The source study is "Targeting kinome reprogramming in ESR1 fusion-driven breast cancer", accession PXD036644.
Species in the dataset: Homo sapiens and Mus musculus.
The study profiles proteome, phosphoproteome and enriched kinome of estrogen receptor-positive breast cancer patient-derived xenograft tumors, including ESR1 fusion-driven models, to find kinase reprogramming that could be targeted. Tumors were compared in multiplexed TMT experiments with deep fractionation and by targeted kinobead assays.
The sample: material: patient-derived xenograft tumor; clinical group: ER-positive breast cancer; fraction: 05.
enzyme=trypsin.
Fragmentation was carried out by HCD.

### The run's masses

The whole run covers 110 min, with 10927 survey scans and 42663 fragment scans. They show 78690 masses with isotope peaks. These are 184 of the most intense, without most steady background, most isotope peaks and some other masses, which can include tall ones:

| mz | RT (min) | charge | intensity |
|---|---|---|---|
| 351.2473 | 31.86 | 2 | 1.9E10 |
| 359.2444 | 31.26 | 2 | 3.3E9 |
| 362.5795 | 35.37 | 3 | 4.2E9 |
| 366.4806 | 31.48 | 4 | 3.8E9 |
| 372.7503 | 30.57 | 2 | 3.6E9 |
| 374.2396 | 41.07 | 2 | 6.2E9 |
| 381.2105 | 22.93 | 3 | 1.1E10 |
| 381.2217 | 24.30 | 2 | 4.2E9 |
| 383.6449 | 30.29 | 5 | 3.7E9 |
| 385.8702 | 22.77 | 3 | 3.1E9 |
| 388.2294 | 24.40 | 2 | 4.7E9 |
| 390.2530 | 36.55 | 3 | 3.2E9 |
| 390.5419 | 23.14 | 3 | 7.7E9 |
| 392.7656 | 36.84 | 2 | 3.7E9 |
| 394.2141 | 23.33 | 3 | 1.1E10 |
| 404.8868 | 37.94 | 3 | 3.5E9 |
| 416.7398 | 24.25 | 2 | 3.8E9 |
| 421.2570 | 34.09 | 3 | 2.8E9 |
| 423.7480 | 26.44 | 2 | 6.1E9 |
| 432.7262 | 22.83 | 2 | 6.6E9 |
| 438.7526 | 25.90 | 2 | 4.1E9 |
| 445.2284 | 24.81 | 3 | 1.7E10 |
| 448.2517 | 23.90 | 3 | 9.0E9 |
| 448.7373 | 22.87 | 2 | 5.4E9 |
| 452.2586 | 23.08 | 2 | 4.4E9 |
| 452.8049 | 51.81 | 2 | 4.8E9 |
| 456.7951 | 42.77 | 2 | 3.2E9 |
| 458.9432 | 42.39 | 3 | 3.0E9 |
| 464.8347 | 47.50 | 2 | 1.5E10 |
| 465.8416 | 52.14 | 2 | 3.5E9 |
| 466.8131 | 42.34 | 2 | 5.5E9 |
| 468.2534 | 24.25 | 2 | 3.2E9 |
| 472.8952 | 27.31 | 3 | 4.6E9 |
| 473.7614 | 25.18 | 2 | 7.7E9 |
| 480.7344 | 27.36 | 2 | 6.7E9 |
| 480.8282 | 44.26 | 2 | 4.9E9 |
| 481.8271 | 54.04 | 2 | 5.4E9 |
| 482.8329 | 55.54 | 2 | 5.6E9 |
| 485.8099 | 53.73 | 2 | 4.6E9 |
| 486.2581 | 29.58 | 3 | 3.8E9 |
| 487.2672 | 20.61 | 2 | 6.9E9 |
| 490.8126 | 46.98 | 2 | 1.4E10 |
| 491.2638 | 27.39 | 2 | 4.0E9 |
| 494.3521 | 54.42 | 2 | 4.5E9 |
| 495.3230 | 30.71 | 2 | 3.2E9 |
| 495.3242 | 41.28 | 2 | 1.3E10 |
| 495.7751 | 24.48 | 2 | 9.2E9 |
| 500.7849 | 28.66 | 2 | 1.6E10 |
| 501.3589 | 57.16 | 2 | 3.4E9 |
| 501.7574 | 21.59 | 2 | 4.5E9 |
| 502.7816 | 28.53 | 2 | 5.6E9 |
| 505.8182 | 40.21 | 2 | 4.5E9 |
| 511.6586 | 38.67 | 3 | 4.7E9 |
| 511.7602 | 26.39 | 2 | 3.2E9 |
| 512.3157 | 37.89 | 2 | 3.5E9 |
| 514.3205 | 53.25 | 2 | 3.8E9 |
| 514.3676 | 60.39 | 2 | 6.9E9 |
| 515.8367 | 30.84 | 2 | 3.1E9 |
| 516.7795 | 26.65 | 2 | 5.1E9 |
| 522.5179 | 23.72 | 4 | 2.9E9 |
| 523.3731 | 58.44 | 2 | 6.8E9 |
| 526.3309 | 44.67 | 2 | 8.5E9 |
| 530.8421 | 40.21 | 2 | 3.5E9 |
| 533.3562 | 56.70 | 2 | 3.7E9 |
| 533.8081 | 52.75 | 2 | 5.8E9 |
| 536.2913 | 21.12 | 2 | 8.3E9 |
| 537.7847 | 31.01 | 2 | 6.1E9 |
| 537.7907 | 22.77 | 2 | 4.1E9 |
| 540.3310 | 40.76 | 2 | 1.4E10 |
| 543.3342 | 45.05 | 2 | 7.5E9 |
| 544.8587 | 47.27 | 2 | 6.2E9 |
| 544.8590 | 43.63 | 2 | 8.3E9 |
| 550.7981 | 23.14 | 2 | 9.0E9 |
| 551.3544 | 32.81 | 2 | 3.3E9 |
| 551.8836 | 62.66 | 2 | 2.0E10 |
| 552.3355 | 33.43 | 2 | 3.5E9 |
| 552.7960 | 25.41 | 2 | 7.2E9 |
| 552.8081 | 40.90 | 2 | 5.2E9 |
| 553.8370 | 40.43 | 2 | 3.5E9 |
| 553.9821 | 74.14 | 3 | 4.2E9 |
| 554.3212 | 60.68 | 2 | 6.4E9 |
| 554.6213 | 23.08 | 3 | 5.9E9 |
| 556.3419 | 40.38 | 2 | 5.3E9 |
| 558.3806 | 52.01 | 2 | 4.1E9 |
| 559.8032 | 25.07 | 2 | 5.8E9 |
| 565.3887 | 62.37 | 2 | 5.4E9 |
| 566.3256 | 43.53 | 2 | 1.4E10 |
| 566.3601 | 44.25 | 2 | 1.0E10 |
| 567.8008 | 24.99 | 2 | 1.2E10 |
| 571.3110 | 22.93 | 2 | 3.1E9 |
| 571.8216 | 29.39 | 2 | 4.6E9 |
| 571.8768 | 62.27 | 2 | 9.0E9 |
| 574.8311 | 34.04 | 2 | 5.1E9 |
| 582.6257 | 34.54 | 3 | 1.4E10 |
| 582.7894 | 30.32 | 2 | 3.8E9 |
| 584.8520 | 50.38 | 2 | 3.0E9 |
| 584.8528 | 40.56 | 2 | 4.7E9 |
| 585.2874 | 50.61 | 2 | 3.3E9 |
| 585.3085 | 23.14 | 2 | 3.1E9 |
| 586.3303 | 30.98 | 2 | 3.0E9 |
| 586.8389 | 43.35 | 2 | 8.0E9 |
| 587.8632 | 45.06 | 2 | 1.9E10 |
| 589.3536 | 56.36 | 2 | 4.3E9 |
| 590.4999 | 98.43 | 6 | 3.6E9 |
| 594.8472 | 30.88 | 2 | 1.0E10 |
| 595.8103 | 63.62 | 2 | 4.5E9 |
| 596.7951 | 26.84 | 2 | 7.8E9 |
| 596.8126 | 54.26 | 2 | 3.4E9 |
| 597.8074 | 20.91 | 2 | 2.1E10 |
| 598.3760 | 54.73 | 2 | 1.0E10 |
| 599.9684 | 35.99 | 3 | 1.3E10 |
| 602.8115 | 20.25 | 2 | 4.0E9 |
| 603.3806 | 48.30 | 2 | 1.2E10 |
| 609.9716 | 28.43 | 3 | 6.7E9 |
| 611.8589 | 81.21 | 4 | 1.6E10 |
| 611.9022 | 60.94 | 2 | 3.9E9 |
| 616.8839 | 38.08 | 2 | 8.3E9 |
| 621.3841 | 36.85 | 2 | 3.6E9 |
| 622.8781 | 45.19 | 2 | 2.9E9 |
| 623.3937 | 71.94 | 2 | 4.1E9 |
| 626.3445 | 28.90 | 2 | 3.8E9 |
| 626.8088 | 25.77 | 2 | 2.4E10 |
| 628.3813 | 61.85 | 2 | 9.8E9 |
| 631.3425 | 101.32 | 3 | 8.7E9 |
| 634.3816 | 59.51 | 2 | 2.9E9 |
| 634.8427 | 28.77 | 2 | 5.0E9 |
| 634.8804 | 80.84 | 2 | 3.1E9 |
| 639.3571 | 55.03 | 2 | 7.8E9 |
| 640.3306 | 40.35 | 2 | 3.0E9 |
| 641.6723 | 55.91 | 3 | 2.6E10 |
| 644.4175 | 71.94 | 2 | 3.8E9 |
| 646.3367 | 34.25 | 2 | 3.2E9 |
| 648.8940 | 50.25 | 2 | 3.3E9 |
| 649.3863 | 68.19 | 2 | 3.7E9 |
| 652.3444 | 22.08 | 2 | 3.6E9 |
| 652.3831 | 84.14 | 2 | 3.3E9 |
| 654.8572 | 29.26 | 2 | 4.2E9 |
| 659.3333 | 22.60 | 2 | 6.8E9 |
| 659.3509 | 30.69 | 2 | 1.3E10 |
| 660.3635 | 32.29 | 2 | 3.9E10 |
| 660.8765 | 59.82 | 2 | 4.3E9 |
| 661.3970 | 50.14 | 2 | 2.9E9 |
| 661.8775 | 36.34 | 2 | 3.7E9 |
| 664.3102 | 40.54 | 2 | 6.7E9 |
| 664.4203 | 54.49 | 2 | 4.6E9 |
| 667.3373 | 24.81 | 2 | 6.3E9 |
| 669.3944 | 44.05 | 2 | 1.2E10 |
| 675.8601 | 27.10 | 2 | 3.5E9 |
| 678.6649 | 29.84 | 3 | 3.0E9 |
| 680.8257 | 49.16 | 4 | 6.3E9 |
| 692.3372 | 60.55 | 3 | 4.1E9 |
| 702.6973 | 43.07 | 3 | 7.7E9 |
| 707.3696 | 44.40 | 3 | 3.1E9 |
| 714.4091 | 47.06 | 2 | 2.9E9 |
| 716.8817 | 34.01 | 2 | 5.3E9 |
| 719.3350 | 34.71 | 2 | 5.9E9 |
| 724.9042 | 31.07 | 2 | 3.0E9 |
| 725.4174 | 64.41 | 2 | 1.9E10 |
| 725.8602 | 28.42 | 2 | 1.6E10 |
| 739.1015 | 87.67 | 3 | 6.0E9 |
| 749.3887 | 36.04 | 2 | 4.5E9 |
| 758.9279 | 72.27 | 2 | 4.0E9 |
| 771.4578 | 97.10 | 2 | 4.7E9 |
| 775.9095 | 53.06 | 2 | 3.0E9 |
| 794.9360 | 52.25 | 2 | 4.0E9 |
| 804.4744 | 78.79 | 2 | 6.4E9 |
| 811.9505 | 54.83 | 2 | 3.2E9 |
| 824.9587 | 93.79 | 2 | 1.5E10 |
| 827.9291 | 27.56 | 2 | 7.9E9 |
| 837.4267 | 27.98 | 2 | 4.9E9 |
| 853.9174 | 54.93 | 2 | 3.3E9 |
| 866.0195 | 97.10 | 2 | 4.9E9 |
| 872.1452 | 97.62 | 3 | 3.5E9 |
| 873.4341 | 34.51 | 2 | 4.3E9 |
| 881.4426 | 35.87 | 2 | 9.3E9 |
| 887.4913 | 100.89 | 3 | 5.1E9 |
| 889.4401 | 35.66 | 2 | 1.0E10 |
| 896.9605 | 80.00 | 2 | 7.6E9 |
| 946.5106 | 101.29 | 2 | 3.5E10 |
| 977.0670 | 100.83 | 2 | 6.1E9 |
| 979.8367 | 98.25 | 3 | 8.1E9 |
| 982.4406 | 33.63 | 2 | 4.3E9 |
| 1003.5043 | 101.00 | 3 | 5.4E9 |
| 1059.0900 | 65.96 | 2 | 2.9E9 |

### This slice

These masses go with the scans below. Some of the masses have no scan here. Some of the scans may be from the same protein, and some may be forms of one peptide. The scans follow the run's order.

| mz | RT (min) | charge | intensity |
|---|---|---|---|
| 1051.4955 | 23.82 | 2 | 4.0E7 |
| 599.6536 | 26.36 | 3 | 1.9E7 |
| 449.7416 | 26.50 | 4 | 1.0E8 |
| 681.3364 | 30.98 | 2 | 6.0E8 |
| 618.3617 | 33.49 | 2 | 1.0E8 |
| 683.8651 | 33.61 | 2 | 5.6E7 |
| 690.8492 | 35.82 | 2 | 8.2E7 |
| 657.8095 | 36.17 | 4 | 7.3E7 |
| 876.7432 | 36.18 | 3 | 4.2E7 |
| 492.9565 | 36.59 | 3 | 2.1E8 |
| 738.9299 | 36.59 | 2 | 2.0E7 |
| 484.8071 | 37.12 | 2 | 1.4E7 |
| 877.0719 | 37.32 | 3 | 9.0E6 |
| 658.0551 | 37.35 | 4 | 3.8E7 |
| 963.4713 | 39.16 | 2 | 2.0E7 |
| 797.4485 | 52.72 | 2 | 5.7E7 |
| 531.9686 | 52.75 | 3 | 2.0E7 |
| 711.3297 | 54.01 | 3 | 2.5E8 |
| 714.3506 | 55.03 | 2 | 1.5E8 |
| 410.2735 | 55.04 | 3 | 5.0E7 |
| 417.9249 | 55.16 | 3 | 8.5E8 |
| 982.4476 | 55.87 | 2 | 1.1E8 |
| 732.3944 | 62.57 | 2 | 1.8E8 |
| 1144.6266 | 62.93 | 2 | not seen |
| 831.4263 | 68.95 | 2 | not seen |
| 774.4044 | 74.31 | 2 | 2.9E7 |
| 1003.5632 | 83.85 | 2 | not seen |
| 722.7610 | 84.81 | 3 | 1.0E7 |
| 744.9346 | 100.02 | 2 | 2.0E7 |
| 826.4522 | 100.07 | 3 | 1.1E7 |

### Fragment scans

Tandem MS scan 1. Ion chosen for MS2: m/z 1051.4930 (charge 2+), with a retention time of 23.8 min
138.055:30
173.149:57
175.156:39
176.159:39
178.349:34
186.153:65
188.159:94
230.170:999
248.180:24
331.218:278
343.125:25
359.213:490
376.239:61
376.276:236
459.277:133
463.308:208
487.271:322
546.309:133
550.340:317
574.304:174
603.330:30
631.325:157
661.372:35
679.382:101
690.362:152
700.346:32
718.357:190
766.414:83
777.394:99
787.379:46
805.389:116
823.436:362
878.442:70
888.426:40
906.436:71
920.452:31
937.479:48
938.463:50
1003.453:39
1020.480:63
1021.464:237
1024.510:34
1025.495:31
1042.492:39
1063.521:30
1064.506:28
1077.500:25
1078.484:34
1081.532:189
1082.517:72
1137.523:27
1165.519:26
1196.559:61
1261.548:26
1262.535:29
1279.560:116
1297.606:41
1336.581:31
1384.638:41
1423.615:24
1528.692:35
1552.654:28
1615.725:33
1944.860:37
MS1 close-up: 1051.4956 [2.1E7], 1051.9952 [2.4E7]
Assigned peaks: 230.170 cleaved tag; 331.218 a1; 359.213 b1; 376.276 y1; 459.277 a2; 463.308 y2; 487.271 b2; 546.309 a3; 550.340 y3; 574.304 b3; 603.330 a4; 631.325 b4; 661.372 y4-18; 679.382 y4; 690.362 a5; 700.346 b5-18; 718.357 b5; 766.414 y5; 777.394 a6; 787.379 b6-18; 805.389 b6; 823.436 y6; 878.442 a7; 888.426 b7-18; 906.436 b7; 920.452 y7-17; 937.479 y7; 1003.453 b8-18; 1021.464 b8; 1024.510 y8; 1042.492 p-18(2+); 1063.521 y9-18; 1064.506 y9-17; 1078.484 b9; 1081.532 y9; 1137.523 a10; 1165.519 b10; 1196.559 y10; 1261.548 b11-18; 1262.535 b11-17; 1279.560 b11; 1297.606 y11; 1336.581 b12; 1384.638 y12; 1423.615 b13; 1528.692 y14; 1552.654 b14; 1615.725 y15
Peptide call: [+229.1629]-EQSGSSTN[+0.9840]GSNGSESSK[+229.1629] - probable

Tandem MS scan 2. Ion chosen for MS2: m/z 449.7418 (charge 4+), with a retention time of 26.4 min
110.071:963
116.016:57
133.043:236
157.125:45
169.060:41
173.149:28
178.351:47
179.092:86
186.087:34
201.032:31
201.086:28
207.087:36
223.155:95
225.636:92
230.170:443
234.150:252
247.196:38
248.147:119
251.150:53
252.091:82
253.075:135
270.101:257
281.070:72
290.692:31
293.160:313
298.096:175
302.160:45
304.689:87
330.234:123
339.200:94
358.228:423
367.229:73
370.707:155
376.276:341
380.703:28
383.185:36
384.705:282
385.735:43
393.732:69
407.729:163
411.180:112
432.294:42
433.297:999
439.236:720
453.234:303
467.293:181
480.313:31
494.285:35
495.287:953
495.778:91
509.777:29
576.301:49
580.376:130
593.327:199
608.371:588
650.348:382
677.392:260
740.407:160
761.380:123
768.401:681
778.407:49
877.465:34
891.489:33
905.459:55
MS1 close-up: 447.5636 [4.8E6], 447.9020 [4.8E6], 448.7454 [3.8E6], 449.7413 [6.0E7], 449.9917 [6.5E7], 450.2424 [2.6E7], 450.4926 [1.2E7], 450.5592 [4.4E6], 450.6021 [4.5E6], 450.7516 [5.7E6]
Assigned peaks: 110.071 imm H; 133.043 imm C(cam); 186.087 int(QG); 223.155 int(HI-28); 230.170 cleaved tag; 248.147 b2(2+); 251.150 int(HI); 270.101 int(C[+57.0215]H-28); 298.096 int(C[+57.0215]H); 304.689 b3(2+); 330.234 a1; 358.228 b1; 376.276 y1; 384.705 b4(2+); 411.180 int(HIC[+57.0215]); 433.297 y2; 453.234 b5(2+); 467.293 a2; 495.287 b2; 509.777 b6(2+); 576.301 y3-17; 580.376 a3; 593.327 y3; 608.371 b3; 650.348 y4; 740.407 a4; 761.380 y5-17; 768.401 b4; 778.407 y5; 877.465 a5; 891.489 y6; 905.459 b5
Peptide call: [+229.1629]-QHIC[+57.0215]HIQGC[+57.0215]GK[+229.1629] - secure

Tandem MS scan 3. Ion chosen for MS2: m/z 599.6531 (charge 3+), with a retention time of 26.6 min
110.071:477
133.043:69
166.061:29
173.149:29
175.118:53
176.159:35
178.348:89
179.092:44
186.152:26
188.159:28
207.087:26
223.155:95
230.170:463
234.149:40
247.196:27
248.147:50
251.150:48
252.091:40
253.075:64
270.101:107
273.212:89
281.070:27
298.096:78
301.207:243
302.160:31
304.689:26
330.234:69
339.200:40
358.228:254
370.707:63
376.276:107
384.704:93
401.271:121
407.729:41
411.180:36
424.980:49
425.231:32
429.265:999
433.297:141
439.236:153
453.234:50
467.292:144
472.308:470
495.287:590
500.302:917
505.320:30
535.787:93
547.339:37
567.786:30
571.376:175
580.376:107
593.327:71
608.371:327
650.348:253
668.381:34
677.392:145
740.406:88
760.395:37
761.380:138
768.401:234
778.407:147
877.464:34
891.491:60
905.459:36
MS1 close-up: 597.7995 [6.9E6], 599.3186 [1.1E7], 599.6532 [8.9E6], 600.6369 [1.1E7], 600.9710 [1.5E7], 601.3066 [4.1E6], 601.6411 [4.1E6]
Assigned peaks: 110.071 imm H; 133.043 imm C(cam); 230.170 cleaved tag; 248.147 b2(2+); 304.689 b3(2+); 330.234 a1; 358.228 b1; 376.276 y1; 384.704 b4(2+); 411.180 int(HIC[+57.0215]); 433.297 y2; 453.234 b5(2+); 467.292 a2; 495.287 b2; 580.376 a3; 593.327 y3; 608.371 b3; 650.348 y4; 740.406 a4; 761.380 y5-17; 768.401 b4; 778.407 y5; 877.464 a5; 891.491 y6; 905.459 b5
Peptide call: [+229.1629]-QHIC[+57.0215]HIQGC[+57.0215]GK[+229.1629] at M+1 - secure

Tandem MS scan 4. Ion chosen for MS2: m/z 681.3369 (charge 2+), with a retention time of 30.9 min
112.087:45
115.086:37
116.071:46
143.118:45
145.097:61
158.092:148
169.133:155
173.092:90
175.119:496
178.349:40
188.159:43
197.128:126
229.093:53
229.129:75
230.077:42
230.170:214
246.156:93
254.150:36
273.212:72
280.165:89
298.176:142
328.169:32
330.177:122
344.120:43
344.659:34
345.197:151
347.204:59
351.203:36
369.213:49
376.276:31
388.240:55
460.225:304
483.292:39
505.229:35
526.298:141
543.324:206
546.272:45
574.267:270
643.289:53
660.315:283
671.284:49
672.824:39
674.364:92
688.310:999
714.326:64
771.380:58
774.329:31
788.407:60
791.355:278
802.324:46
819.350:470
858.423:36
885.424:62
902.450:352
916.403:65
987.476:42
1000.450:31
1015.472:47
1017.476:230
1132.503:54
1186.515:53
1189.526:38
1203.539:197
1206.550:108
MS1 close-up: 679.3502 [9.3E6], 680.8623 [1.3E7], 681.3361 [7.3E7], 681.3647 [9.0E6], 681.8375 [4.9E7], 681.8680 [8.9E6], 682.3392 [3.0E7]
Assigned peaks: 112.087 imm R-17; 145.097 int(TA-28); 158.092 y1-17; 169.133 int(PV-28); 173.092 int(TA); 175.119 y1; 197.128 int(PV); 229.093 int(NN); 229.129 y2-17; 230.077 int(DN); 230.170 cleaved tag; 246.156 y2; 280.165 int(PVT-18); 298.176 int(PVT); 328.169 int(MPV); 330.177 y3-17; 344.120 int(DNN); 345.197 b1; 347.204 y3; 369.213 int(PVTA); 460.225 b2; 526.298 y5-17; 543.324 y5; 546.272 a3; 574.267 b3; 660.315 a4; 671.284 b4-17; 672.824 p-17(2+); 674.364 y6; 688.310 b4; 771.380 y7-17; 788.407 y7; 791.355 a5; 802.324 b5-17; 819.350 b5; 885.424 y8-17; 902.450 y8; 916.403 b6; 987.476 a7; 1000.450 y9-17; 1015.472 b7; 1017.476 y9
Peptide call: [+229.1629]-DDNNMPVTAR - secure

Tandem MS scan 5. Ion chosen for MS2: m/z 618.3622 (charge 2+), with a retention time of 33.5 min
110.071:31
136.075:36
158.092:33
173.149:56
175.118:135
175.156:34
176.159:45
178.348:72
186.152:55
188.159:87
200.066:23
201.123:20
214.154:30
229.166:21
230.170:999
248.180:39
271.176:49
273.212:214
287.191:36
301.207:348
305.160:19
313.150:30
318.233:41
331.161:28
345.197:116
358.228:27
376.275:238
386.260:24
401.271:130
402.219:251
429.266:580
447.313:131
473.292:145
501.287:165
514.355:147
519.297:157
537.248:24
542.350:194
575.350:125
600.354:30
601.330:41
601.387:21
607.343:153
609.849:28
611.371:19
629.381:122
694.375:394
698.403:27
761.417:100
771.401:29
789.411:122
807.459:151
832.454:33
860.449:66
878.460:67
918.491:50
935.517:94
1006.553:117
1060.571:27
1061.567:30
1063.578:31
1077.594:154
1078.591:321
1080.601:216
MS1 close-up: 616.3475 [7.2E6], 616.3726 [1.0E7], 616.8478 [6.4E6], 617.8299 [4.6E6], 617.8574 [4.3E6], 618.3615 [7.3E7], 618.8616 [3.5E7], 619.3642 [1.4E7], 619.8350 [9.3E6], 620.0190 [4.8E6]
Assigned peaks: 201.123 int(IS); 230.170 cleaved tag; 273.212 a1; 301.207 b1; 376.275 y1; 401.271 a2; 429.266 b2; 447.313 y2; 514.355 a3; 542.350 b3; 601.387 a4; 607.343 y3; 609.849 p-17(2+); 611.371 b4-18; 629.381 b4; 694.375 y4; 761.417 a5; 771.401 b5-18; 789.411 b5; 807.459 y5; 832.454 a6; 860.449 b6; 918.491 y6-17; 935.517 y6
Peptide call: [+229.1629]-AQISC[+57.0215]AK[+229.1629] - secure

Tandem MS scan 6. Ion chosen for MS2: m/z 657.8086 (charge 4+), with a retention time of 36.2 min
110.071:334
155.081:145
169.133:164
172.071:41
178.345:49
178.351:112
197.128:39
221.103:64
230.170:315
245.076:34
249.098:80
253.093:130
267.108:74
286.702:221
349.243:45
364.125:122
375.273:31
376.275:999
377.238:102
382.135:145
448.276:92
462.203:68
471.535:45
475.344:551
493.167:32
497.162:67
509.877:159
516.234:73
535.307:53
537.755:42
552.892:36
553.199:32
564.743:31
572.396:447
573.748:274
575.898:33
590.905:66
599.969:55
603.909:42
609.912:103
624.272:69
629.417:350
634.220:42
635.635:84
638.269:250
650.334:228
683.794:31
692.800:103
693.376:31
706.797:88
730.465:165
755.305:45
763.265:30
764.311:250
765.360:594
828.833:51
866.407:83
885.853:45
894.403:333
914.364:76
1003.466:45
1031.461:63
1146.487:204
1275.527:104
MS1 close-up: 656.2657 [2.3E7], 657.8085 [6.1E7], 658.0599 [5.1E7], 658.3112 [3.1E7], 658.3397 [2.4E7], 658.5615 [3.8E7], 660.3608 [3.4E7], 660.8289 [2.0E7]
Assigned peaks: 110.071 imm H; 155.081 int(GP); 169.133 int(PV-28); 172.071 int(NG); 197.128 int(PV); 230.170 cleaved tag; 245.076 int(DE); 249.098 int(EH-18); 253.093 int(HD); 267.108 int(EH); 286.702 y3(2+); 349.243 a1; 364.125 int(DEH-18); 376.275 y1; 377.238 b1; 382.135 int(DEH); 448.276 b2; 471.535 b10(3+); 475.344 y2; 497.162 int(DDEH); 509.877 b11(3+); 516.234 b7(2+); 535.307 b3; 552.892 b12(3+); 564.743 b8-18(2+); 572.396 y3; 573.748 b8(2+); 590.905 b13(3+); 609.912 b14(3+); 629.417 y4; 638.269 b9(2+); 650.334 b4; 706.797 b10(2+); 730.465 y5; 755.305 b11-18(2+); 764.311 b11(2+); 765.360 b5; 828.833 b12(2+); 866.407 a6; 885.853 b13(2+); 894.403 b6; 914.364 b14(2+); 1003.466 a7; 1031.461 b7; 1146.487 b8; 1275.527 b9
Peptide call: [+229.1629]-FASDDEHDEHDENGATGPVK[+229.1629] - secure

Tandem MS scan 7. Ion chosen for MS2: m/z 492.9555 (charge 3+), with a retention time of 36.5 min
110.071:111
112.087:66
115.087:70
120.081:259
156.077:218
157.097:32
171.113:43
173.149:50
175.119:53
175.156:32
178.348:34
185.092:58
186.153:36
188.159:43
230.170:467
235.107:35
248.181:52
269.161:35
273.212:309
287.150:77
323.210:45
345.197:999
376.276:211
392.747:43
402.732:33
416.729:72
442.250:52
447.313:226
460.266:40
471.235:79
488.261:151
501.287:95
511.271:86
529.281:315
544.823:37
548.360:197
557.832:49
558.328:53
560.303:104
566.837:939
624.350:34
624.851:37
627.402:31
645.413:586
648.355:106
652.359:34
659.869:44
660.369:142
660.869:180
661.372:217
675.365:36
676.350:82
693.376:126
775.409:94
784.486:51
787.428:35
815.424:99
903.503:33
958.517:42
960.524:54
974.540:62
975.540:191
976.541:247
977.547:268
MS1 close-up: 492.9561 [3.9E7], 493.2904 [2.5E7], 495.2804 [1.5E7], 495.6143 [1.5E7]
Assigned peaks: 112.087 imm R-17; 120.081 imm F; 157.097 int(PS-28); 185.092 int(PS); 230.170 cleaved tag; 235.107 int(SF); 323.210 y4(2+); 345.197 b1; 376.276 y1; 392.747 y5-17(2+); 416.729 b5(2+); 442.250 b2; 447.313 y2; 488.261 int(PSFR); 501.287 a3; 511.271 b3-18; 529.281 b3; 548.360 y3; 557.832 y8-18(2+); 558.328 y8-17(2+); 566.837 y8(2+); 627.402 y4-18; 645.413 y4; 648.355 a4; 676.350 b4; 784.486 y5-17; 815.424 b5-17
Peptide call: [+229.1629]-DPSFRPTAK[+229.1629] - secure

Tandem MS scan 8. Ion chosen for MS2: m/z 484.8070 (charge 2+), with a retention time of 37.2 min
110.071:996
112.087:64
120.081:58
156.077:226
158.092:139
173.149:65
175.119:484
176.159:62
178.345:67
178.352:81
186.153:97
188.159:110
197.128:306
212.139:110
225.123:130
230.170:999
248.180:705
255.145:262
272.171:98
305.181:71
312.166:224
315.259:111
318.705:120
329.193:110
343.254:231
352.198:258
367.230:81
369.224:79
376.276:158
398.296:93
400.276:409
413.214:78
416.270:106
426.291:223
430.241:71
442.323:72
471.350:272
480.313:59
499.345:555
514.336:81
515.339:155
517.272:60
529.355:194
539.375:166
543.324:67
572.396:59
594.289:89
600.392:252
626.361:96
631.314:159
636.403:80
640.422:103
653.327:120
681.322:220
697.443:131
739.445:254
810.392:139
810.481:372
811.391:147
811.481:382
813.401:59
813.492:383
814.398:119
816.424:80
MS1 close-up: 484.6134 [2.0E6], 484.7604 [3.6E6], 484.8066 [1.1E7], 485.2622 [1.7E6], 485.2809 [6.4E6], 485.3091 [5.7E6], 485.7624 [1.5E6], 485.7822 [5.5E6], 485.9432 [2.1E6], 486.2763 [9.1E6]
Assigned peaks: 112.087 imm R-17; 158.092 y1-17; 175.119 y1; 230.170 cleaved tag; 255.145 y2-17; 272.171 y2; 315.259 a1; 343.254 b1; 352.198 y3-17; 369.224 y3; 442.323 b2; 529.355 b3; 572.396 a4; 600.392 b4; 626.361 y6; 697.443 b5
Peptide call: [+229.1629]-LVSAPPR - probable; [+229.1629]-PVITGPR - outside chance

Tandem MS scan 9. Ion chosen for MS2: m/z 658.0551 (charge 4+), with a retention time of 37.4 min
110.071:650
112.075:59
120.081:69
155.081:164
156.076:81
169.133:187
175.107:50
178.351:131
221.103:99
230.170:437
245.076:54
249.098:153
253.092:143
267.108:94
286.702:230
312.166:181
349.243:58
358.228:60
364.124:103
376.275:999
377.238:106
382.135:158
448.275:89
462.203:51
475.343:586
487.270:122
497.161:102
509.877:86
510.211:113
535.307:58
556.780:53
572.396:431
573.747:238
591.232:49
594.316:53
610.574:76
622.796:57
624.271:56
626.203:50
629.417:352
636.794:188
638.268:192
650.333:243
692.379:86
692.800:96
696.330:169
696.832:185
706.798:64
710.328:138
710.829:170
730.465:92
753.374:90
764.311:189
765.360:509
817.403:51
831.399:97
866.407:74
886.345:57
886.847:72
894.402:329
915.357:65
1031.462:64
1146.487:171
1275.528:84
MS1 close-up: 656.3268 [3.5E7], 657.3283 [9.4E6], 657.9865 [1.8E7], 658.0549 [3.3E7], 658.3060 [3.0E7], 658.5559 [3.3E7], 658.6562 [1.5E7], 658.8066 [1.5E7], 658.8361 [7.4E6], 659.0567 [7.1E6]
Relative to scan 6, this peptide measures about 0.99 Da heavier. Recurring here: that scan's b11(2+), b11(3+), y1, y2, y3, y3(2+), y4 and y5. Shifted by that mass, divided by the ion's charge: that scan's b13(2+) to 886.345, b13(3+) to 591.232.
Assigned peaks: 110.071 imm H; 120.081 imm F; 155.081 int(GP); 230.170 cleaved tag; 245.076 int(DE); 249.098 int(EH-18); 253.092 int(HD); 267.108 int(EH); 286.702 y3(2+); 349.243 a1; 364.124 int(DEH-18); 376.275 y1; 377.238 b1; 382.135 int(DEH); 448.275 b2; 475.343 y2; 497.161 int(DDEH); 509.877 b11(3+); 510.211 b11(3+)+i; 535.307 b3; 572.396 y3; 573.747 b8(2+); 591.232 b13(3+); 629.417 y4; 638.268 b9(2+); 650.333 b4; 706.798 b10(2+); 730.465 y5; 764.311 b11(2+); 765.360 b5; 866.407 a6; 886.345 b13(2+); 886.847 b13(2+)+i; 894.402 b6; 1031.462 b7; 1146.487 b8; 1275.528 b9
Peptide call: [+229.1629]-FASDDEHDEHDEN[+0.9840]GATGPVK[+229.1629] - probable

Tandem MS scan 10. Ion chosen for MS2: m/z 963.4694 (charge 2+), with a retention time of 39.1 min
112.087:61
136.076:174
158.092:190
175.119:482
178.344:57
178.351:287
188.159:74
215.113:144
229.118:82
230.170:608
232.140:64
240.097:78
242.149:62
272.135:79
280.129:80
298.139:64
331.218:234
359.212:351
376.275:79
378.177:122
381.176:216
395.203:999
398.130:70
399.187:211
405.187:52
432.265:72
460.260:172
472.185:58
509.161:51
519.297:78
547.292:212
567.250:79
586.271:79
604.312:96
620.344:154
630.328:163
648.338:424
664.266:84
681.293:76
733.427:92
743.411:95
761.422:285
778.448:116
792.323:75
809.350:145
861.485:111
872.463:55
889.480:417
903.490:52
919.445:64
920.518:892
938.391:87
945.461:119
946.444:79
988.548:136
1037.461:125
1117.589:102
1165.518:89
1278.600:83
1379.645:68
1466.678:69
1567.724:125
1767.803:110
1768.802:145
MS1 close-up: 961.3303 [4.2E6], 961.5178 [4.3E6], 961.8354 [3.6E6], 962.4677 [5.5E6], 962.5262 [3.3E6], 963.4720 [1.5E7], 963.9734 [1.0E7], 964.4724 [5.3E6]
Assigned peaks: 112.087 imm R-17; 136.076 imm Y; 158.092 y1-17; 175.119 y1; 215.113 y2-17; 229.118 int(VE); 230.170 cleaved tag; 232.140 y2; 242.149 int(LQ); 331.218 a1; 359.212 b1; 378.177 y3-17; 395.203 y3; 432.265 a2; 460.260 b2; 519.297 a3; 547.292 b3; 567.250 y5; 620.344 a4; 630.328 b4-18; 648.338 b4; 664.266 y6-17; 681.293 y6; 733.427 a5; 743.411 b5-18; 761.422 b5; 792.323 y7-17; 809.350 y7; 861.485 a6; 889.480 b6; 938.391 y8; 988.548 b7; 1037.461 y9; 1117.589 b8; 1165.518 y10; 1278.600 y11; 1379.645 y12; 1466.678 y13; 1567.724 y14
Peptide call: [+229.1629]-ETSTLQVEQNGDYGR - secure

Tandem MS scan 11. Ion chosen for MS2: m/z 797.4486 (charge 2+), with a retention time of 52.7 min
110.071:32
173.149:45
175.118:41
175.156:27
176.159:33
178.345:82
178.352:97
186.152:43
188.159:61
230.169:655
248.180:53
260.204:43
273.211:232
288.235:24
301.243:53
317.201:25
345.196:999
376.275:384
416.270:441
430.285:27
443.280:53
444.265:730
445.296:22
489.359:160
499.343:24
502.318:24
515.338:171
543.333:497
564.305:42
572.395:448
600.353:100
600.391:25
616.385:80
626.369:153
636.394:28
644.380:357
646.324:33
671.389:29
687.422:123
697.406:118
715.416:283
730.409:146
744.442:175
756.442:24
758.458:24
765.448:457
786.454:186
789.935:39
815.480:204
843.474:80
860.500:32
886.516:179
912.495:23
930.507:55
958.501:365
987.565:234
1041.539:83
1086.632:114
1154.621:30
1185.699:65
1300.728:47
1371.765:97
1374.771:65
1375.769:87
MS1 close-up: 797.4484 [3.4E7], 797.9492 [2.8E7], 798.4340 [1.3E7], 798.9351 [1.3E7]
Assigned peaks: 230.169 cleaved tag; 317.201 a1; 345.196 b1; 376.275 y1; 416.270 a2; 444.265 b2; 489.359 y2; 515.338 a3; 543.333 b3; 572.395 y3-64; 616.385 a4; 626.369 b4-18; 636.394 y3; 644.380 b4; 687.422 a5; 697.406 b5-18; 715.416 b5; 744.442 y5-64; 758.458 a6; 765.448 p-64(2+); 786.454 b6; 815.480 a7; 843.474 b7; 886.516 y7-64; 930.507 a8; 958.501 b8; 987.565 y8-64; 1041.539 b9-64; 1086.632 y9-64; 1154.621 b10-64; 1185.699 y10-64
Peptide call: [+229.1629]-DVVTAAGDM[+15.9949]LK[+229.1629] - secure

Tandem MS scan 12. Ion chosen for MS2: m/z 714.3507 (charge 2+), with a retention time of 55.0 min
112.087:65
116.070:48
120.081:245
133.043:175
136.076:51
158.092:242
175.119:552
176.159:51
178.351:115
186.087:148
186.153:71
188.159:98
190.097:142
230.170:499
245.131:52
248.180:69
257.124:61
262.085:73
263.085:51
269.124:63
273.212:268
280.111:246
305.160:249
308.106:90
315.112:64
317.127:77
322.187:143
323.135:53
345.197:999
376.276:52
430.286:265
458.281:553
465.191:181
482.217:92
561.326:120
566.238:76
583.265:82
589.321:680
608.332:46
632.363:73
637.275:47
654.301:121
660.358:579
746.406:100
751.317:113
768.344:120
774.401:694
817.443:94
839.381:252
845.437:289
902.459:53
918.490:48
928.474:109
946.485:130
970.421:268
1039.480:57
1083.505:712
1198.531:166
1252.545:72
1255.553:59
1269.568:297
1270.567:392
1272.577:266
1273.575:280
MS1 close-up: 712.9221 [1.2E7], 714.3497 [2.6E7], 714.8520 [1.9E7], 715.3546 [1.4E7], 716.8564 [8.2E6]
Assigned peaks: 112.087 imm R-17; 120.081 imm F; 133.043 imm C(cam); 158.092 y1-17; 175.119 y1; 186.087 int(AN); 230.170 cleaved tag; 245.131 int(LM); 257.124 int(ANA); 262.085 int(TC[+57.0215]); 280.111 int(C[+57.0215]F-28); 305.160 y2-17; 308.106 int(C[+57.0215]F); 317.127 int(MAN); 322.187 y2; 345.197 b1; 430.286 a2; 458.281 b2; 465.191 y3-17; 482.217 y3; 561.326 a3; 566.238 y4-17; 583.265 y4; 589.321 b3; 632.363 a4; 637.275 y5-17; 654.301 y5; 660.358 b4; 746.406 a5; 751.317 y6-17; 768.344 y6; 774.401 b5; 817.443 a6; 839.381 y7; 845.437 b6; 918.490 a7; 928.474 b7-18; 946.485 b7; 970.421 y8; 1083.505 y9
Peptide call: [+229.1629]-DLMANATC[+57.0215]FR - secure

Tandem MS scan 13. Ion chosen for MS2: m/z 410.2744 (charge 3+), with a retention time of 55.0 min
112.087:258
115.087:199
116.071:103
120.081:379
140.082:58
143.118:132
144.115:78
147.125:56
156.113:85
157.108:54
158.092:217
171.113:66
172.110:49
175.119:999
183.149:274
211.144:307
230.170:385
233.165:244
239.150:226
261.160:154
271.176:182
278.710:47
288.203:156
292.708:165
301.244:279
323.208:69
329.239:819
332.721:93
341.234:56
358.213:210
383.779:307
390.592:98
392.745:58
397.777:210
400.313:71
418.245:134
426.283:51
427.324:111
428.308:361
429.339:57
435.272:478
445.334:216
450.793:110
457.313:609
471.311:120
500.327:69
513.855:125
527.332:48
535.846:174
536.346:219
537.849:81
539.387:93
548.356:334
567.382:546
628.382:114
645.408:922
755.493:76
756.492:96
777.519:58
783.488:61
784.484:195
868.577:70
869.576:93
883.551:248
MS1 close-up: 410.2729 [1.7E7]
Assigned peaks: 112.087 imm R-17; 120.081 imm F; 157.108 y1-18; 158.092 y1-17; 175.119 y1; 183.149 int(PL-28); 211.144 int(PL); 230.170 cleaved tag; 233.165 int(LF-28); 261.160 int(LF); 271.176 y2-17; 288.203 y2; 292.708 b3(2+); 301.244 a1; 323.208 y5(2+); 329.239 b1; 332.721 b4-17(2+); 341.234 b4(2+); 358.213 int(PLF); 392.745 y6-17(2+); 397.777 b5(2+); 400.313 a2; 418.245 y3-17; 428.308 b2; 435.272 y3; 450.793 y7(2+); 471.311 b6(2+); 548.356 y4; 567.382 b3-17; 628.382 y5-17; 645.408 y5; 777.519 b5-17; 784.484 y6-17; 883.551 y7-17
Peptide call: [+229.1629]-VVRPLFLR - secure

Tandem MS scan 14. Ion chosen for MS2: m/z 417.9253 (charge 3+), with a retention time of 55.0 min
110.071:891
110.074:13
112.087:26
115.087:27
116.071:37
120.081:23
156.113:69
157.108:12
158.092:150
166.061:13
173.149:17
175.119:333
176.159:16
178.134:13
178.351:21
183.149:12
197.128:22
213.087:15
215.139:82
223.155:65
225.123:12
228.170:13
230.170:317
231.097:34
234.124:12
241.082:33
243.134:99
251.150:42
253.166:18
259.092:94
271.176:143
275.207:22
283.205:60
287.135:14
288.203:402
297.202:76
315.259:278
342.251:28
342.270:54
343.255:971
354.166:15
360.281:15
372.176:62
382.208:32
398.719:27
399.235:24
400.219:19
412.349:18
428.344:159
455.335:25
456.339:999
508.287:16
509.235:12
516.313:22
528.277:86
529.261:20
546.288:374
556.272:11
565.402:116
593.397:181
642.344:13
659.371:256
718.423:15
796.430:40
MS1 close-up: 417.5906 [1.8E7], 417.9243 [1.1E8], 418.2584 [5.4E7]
Assigned peaks: 110.071 imm H; 112.087 imm R-17; 157.108 y1-18; 158.092 y1-17; 175.119 y1; 215.139 int(IE-28); 223.155 int(LH-28); 225.123 int(IE-18); 230.170 cleaved tag; 231.097 int(EE-28); 241.082 int(EE-18); 243.134 int(IE); 251.150 int(LH); 259.092 int(EE); 271.176 y2-17; 288.203 y2; 297.202 b3(2+); 315.259 a1; 343.255 b1; 354.166 int(IEE-18); 372.176 int(IEE); 398.719 y6(2+); 399.235 y3-18; 400.219 y3-17; 428.344 a2; 456.339 b2; 509.235 int(HIEE); 528.277 y4-18; 529.261 y4-17; 546.288 y4; 565.402 a3; 593.397 b3; 642.344 y5-17; 659.371 y5; 796.430 y6
Peptide call: [+229.1629]-LLHIEELR - secure

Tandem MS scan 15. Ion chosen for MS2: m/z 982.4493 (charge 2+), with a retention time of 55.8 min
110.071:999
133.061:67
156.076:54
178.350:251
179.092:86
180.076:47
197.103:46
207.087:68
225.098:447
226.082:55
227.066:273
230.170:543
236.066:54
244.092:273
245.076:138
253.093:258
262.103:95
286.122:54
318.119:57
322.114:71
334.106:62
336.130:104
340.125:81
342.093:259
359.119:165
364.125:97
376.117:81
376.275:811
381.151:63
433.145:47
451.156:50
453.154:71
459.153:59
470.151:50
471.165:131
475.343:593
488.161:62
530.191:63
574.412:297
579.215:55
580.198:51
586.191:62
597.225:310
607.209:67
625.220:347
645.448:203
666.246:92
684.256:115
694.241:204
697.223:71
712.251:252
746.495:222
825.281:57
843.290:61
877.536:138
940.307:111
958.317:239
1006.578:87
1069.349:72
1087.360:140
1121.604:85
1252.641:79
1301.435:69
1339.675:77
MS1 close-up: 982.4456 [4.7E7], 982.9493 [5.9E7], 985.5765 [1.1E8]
Assigned peaks: 110.071 imm H; 197.103 int(HS-28); 207.087 int(HS-18); 225.098 int(HS); 227.066 b2-18; 230.170 cleaved tag; 244.092 int(DQ); 245.076 b2; 253.093 int(DH); 322.114 int(DHS-18); 334.106 int(SMD); 340.125 int(DHS); 359.119 int(DQD); 376.117 int(MDE); 376.275 y1; 381.151 int(QDH); 470.151 b4-18; 471.165 int(DHSM); 475.343 y2; 488.161 b4; 574.412 y3; 597.225 a5; 607.209 b5-18; 625.220 b5; 645.448 y4; 684.256 a6; 694.241 b6-18; 712.251 b6; 746.495 y5; 825.281 b7-18; 843.290 b7; 877.536 y6; 940.307 b8-18; 958.317 b8; 1006.578 y7; 1069.349 b9-18; 1087.360 b9; 1121.604 y8; 1252.641 y9; 1301.435 b11-18; 1339.675 y10
Peptide call: [+42.0106]-SDQDHSMDEMTAVVK[+229.1629] - secure

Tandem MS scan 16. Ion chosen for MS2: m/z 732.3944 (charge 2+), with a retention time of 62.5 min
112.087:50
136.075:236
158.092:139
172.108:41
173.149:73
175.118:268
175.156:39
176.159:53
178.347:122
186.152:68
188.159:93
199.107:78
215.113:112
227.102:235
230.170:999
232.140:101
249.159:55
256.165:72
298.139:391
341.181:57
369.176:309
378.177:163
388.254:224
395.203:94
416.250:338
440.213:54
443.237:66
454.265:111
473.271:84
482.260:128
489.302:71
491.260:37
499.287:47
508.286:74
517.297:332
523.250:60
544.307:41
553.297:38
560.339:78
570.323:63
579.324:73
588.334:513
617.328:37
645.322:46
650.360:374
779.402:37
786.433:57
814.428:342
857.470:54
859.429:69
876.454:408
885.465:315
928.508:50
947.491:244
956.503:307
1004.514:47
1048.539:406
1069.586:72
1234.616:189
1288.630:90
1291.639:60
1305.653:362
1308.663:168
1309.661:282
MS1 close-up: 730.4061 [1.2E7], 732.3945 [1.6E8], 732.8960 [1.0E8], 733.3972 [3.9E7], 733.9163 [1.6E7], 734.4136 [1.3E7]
Assigned peaks: 112.087 imm R-17; 136.075 imm Y; 158.092 y1-17; 175.118 y1; 199.107 int(PE-28); 215.113 y2-17; 227.102 int(PE); 230.170 cleaved tag; 232.140 y2; 256.165 int(AAL); 298.139 int(APE); 369.176 int(APEA); 378.177 y3-17; 388.254 a1; 395.203 y3; 416.250 b1; 482.260 int(PEAAL); 489.302 a2; 491.260 y4-17; 499.287 b2-18; 508.286 y4; 517.297 b2; 560.339 a3; 570.323 b3-18; 579.324 y5; 588.334 b3; 645.322 int(PEAALY); 650.360 y6; 779.402 y7; 786.433 a5; 814.428 b5; 857.470 a6; 859.429 y8-17; 876.454 y8; 885.465 b6; 928.508 a7; 947.491 y9; 956.503 b7; 1048.539 y10; 1069.586 b8
Peptide call: [+229.1629]-WTAPEAALYGR - secure

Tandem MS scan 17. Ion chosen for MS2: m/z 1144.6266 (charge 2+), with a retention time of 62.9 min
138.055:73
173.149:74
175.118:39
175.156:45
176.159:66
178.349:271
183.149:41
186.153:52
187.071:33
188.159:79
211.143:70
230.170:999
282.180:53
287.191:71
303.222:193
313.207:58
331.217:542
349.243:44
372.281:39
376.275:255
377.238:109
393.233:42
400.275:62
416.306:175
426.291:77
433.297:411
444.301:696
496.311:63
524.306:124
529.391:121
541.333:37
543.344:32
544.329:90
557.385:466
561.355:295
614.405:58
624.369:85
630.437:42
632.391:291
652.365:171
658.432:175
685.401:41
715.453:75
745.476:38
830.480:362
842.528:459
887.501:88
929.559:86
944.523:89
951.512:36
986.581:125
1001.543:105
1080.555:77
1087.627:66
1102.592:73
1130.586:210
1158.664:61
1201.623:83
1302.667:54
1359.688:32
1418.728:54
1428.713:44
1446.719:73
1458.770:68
Assigned peaks: 183.149 int(PL-28); 187.071 int(GE); 211.143 int(PL); 230.170 cleaved tag; 282.180 int(PLA); 303.222 a1; 331.217 b1; 376.275 y1; 416.306 a2; 426.291 b2-18; 433.297 y2; 444.301 b2; 529.391 a3; 543.344 y3-18; 544.329 y3-17; 557.385 b3; 561.355 y3; 630.437 a4; 632.391 y4; 658.432 b4; 715.453 b5; 745.476 y5; 830.480 b6; 842.528 y6; 887.501 b7; 929.559 y7; 944.523 b8; 986.581 y8; 1001.543 b9; 1087.627 y9; 1102.592 a10; 1130.586 b10; 1158.664 y10; 1201.623 b11; 1302.667 b12; 1359.688 b13; 1418.728 a14; 1428.713 b14-18; 1446.719 b14; 1458.770 y14
Peptide call: [+229.1629]-TLLTGDGGGEATGSPLAQGK[+229.1629] - secure

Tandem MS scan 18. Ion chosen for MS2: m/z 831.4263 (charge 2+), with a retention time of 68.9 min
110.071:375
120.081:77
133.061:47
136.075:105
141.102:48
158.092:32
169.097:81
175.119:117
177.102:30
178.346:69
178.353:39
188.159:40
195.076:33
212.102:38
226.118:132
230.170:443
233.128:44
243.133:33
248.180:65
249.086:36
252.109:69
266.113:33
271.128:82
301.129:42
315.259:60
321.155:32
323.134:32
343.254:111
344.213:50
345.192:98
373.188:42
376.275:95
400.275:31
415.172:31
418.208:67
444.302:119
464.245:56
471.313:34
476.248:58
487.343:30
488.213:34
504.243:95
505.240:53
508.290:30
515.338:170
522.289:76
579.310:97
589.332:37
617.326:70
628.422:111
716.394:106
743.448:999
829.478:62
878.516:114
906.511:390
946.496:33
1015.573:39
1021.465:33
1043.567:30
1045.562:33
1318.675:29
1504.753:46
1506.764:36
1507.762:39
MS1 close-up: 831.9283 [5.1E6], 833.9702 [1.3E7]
Assigned peaks: 110.071 imm H; 120.081 imm F; 133.061 y1; 136.075 imm Y; 141.102 int(PA-28); 169.097 int(PA); 212.102 int(NP); 226.118 int(PAG); 230.170 cleaved tag; 252.109 int(HN); 301.129 int(YH); 315.259 a1; 343.254 b1; 373.188 int(PAGF); 415.172 int(YHN); 444.302 b2; 487.343 a3; 488.213 y5-17; 505.240 y5; 515.338 b3; 522.289 b7(2+); 579.310 b8(2+); 628.422 b4; 743.448 b5; 878.516 a6; 906.511 b6; 1015.573 a7; 1043.567 b7
Peptide call: [+229.1629]-LTALDYHNPAGFN - secure

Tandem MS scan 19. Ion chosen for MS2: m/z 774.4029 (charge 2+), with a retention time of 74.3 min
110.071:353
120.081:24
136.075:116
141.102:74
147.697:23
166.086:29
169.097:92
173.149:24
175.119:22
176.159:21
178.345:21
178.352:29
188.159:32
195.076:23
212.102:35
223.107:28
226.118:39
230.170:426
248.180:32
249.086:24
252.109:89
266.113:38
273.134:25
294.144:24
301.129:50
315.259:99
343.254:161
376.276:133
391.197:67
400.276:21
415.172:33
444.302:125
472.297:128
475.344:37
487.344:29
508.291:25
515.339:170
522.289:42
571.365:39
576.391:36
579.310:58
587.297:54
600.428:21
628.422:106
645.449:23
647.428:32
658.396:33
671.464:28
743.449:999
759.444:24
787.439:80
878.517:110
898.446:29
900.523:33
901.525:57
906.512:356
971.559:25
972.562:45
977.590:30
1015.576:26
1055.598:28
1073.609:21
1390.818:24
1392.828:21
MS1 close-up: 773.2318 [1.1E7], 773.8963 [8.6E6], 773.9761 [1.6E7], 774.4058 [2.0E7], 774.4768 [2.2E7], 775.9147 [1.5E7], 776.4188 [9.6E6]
Against scan 18, the neutral mass is about 114.05 Da lighter. Recurring here: that scan's b1, b2, b3, b4, b5, b6, b7(2+) and b8(2+). Moved by the same mass: that scan's y5 to 391.197 (y4 here).
Assigned peaks: 110.071 imm H; 120.081 imm F; 136.075 imm Y; 141.102 int(PA-28); 166.086 y1; 169.097 int(PA); 212.102 int(NP); 223.107 y2; 226.118 int(PAG); 230.170 cleaved tag; 252.109 int(HN); 273.134 int(YH-28); 294.144 y3; 301.129 int(YH); 315.259 a1; 343.254 b1; 391.197 y4; 415.172 int(YHN); 444.302 b2; 487.344 a3; 515.339 b3; 522.289 b7(2+); 579.310 b8(2+); 600.428 a4; 628.422 b4; 743.449 b5; 878.517 a6; 906.512 b6
Peptide call: [+229.1629]-LTALDYHNPAGF - secure

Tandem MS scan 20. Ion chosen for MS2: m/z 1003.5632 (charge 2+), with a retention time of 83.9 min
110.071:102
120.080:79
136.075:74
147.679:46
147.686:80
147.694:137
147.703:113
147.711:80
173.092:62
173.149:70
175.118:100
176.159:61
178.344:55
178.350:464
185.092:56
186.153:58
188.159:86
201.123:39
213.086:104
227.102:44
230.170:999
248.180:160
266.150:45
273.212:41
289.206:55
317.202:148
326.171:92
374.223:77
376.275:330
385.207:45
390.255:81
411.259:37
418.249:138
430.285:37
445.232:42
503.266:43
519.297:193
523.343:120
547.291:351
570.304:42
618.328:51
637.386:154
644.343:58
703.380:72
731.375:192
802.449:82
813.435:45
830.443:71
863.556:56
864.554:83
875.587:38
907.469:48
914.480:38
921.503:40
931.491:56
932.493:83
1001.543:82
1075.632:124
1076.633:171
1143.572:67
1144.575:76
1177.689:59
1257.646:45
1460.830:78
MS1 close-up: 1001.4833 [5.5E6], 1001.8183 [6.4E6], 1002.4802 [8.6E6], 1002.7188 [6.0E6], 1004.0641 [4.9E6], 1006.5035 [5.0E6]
Assigned peaks: 120.080 imm F; 230.170 cleaved tag; 289.206 a1; 317.202 b1; 326.171 int(PDL); 376.275 y1; 385.207 int(PSVT); 390.255 a2; 418.249 b2; 519.297 a3; 523.343 y2; 547.291 b3; 637.386 y3; 644.343 b4; 703.380 a5; 731.375 b5; 802.449 a6; 830.443 b6; 863.556 y5; 931.491 b7; 1075.632 y7; 1143.572 b9; 1144.575 b9+i
Peptide call: [+229.1629]-STEPSVTPDLLNFK[+229.1629] - secure

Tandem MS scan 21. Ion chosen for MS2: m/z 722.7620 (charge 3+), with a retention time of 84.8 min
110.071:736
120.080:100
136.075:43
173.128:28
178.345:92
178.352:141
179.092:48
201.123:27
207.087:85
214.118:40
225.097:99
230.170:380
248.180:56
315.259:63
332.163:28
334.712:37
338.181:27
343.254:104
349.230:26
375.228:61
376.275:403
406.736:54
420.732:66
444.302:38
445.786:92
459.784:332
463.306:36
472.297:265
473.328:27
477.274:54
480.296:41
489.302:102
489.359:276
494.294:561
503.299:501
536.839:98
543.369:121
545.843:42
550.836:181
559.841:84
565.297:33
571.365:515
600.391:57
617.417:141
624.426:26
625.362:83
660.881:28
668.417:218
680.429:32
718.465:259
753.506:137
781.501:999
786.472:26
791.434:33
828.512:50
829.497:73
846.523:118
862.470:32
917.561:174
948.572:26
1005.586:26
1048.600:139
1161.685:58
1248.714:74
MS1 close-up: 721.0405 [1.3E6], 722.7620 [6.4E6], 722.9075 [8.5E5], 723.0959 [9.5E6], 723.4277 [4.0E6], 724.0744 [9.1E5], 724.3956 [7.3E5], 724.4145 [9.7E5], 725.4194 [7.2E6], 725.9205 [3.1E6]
Assigned peaks: 110.071 imm H; 173.128 int(SL-28); 201.123 int(SL); 207.087 int(HS-18); 225.097 int(HS); 230.170 cleaved tag; 315.259 a1; 332.163 int(SLM); 338.181 int(LHS); 343.254 b1; 376.275 y1; 444.302 a2; 459.784 b6(2+); 472.297 b2; 489.359 y2; 494.294 b7-18(2+); 503.299 b7(2+); 543.369 a3; 550.836 b8-18(2+); 559.841 b8(2+); 571.365 b3; 600.391 y3-17; 617.417 y3; 625.362 b9(2+); 660.881 b10(2+); 668.417 b4; 718.465 y4; 753.506 a5; 781.501 b5; 828.512 y5-18; 829.497 y5-17; 846.523 y5; 917.561 y6; 1005.586 b7; 1048.600 y7; 1161.685 y8; 1248.714 y9
Peptide call: [+229.1629]-IEVPLHSLMAQTQLK[+229.1629] - secure

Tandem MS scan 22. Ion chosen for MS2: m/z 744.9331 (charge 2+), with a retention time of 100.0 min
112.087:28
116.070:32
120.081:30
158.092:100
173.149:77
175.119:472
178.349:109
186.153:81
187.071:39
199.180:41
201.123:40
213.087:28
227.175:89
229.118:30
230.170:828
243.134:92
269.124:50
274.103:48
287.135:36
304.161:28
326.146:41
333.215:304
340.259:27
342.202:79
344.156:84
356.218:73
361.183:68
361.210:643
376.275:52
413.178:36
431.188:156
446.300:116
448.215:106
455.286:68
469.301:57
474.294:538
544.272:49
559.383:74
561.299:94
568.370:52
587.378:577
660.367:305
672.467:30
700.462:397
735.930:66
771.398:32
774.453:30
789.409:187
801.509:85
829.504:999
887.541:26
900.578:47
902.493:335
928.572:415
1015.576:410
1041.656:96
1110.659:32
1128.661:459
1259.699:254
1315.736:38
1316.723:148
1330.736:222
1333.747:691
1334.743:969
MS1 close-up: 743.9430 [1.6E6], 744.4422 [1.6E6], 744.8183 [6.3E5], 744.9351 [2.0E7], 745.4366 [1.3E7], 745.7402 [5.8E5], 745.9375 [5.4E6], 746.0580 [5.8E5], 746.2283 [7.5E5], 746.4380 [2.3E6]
Assigned peaks: 199.180 int(IL-28); 227.175 int(IL); 230.170 cleaved tag; 243.134 int(IE); 333.215 a1; 340.259 int(ILI); 356.218 int(LIE); 361.210 b1; 376.275 y1; 446.300 a2; 469.301 int(ILIE); 474.294 b2; 559.383 a3; 587.378 b3; 660.367 y3; 672.467 a4; 700.462 b4; 735.930 p-18(2+); 771.398 y4-18; 789.409 y4; 801.509 a5; 829.504 b5; 902.493 y5; 1015.576 y6; 1110.659 y7-18; 1128.661 y7
Peptide call: [+229.1629]-MILIEM[+15.9949]HK[+229.1629] - favoured

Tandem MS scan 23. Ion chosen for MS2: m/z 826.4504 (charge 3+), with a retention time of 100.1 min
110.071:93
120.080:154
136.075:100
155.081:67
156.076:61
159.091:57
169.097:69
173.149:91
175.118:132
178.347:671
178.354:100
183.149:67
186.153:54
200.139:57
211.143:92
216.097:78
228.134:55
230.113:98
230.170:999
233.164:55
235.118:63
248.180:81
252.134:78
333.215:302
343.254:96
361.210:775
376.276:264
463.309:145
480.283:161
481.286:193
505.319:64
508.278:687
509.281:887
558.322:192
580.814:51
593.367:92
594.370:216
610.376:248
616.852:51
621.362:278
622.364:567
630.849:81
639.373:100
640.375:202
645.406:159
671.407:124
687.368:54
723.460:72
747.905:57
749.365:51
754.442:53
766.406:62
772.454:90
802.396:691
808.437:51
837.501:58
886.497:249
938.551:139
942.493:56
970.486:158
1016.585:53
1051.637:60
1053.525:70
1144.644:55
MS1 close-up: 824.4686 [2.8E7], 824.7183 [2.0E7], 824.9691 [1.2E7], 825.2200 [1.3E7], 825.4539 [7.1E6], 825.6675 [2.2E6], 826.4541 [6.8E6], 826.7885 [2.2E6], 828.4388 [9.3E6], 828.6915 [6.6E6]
Assigned peaks: 120.080 imm F; 230.170 cleaved tag; 376.276 y1; 463.309 y2; 610.376 y3; 687.368 b4; 723.460 y4; 754.442 y11(2+); 802.396 b5; 837.501 y5; 938.551 y6; 942.493 a7; 970.486 b7; 1051.637 y7; 1053.525 b8-18
Peptide call: [+229.1629]-PC[+57.0215]SLDPATQNLITNIFSK[+229.1629] - secure

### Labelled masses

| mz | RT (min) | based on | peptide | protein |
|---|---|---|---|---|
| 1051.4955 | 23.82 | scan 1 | [+229.1629]-EQSGSSTN[+0.9840]GSNGSESSK[+229.1629] | SP1 |
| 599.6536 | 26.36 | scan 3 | [+229.1629]-QHIC[+57.0215]HIQGC[+57.0215]GK[+229.1629] at M+1 | SP1 |
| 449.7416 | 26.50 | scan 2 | [+229.1629]-QHIC[+57.0215]HIQGC[+57.0215]GK[+229.1629] | SP1 |
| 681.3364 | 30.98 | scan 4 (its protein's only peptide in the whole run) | [+229.1629]-DDNNMPVTAR | Prdx6 (rests on one peptide) |
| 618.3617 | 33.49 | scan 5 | [+229.1629]-AQISC[+57.0215]AK[+229.1629] | MED29 |
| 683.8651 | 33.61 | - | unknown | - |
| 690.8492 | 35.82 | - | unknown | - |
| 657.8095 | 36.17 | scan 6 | [+229.1629]-FASDDEHDEHDENGATGPVK[+229.1629] | SSB |
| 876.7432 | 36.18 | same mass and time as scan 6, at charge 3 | [+229.1629]-FASDDEHDEHDENGATGPVK[+229.1629] | SSB |
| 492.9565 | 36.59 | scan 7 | [+229.1629]-DPSFRPTAK[+229.1629] | STK26 |
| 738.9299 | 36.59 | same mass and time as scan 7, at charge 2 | [+229.1629]-DPSFRPTAK[+229.1629] | STK26 |
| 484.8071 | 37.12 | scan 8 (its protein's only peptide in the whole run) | [+229.1629]-LVSAPPR | Sh3d19 (rests on one peptide) |
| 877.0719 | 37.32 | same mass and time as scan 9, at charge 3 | [+229.1629]-FASDDEHDEHDEN[+0.9840]GATGPVK[+229.1629] | SSB |
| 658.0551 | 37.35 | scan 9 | [+229.1629]-FASDDEHDEHDEN[+0.9840]GATGPVK[+229.1629] | SSB |
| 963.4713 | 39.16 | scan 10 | [+229.1629]-ETSTLQVEQNGDYGR | LARP4 |
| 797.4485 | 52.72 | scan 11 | [+229.1629]-DVVTAAGDM[+15.9949]LK[+229.1629] | PSAP |
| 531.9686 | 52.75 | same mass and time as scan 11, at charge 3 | [+229.1629]-DVVTAAGDM[+15.9949]LK[+229.1629] | PSAP |
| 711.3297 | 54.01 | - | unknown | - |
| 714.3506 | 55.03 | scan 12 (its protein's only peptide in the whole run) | [+229.1629]-DLMANATC[+57.0215]FR | SON (or a close relative) (rests on one peptide) |
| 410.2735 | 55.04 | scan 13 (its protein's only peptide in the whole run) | [+229.1629]-VVRPLFLR | REEP6 (rests on one peptide) |
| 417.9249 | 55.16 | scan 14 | [+229.1629]-LLHIEELR | RTRAF |
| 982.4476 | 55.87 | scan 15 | [+42.0106]-SDQDHSMDEMTAVVK[+229.1629] | SP1 |
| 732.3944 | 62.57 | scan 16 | [+229.1629]-WTAPEAALYGR | SRC (or a close relative) |
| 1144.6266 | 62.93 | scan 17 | [+229.1629]-TLLTGDGGGEATGSPLAQGK[+229.1629] | MPRIP |
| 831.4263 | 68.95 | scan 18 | [+229.1629]-LTALDYHNPAGFN | RTRAF |
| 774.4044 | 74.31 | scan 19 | [+229.1629]-LTALDYHNPAGF | RTRAF |
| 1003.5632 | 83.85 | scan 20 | [+229.1629]-STEPSVTPDLLNFK[+229.1629] | MPRIP |
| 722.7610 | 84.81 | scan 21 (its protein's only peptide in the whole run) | [+229.1629]-IEVPLHSLMAQTQLK[+229.1629] | Hsph1 (rests on one peptide) |
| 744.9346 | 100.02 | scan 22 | [+229.1629]-MILIEM[+15.9949]HK[+229.1629] (uncertain) | - |
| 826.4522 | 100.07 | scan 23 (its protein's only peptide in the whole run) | [+229.1629]-PC[+57.0215]SLDPATQNLITNIFSK[+229.1629] | Parp3 (rests on one peptide) |

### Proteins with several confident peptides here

- Scans 1, 2, 3 and 15: 3 peptides of Transcription factor Sp1 (SP1, P08047). These scans cover residues 2-16, 122-138 and 625-635 of its 785 residues.
- Scans 14, 18 and 19: 3 peptides of RNA transcription, translation and transport factor protein (RTRAF, Q9Y224). These scans cover residues 6-18 and 206-213 of its 244 residues.
- Scans 17 and 20: 2 peptides of Myosin phosphatase Rho-interacting protein (MPRIP, Q6WCQ1). These scans cover residues 377-390 and 878-897 of its 1025 residues.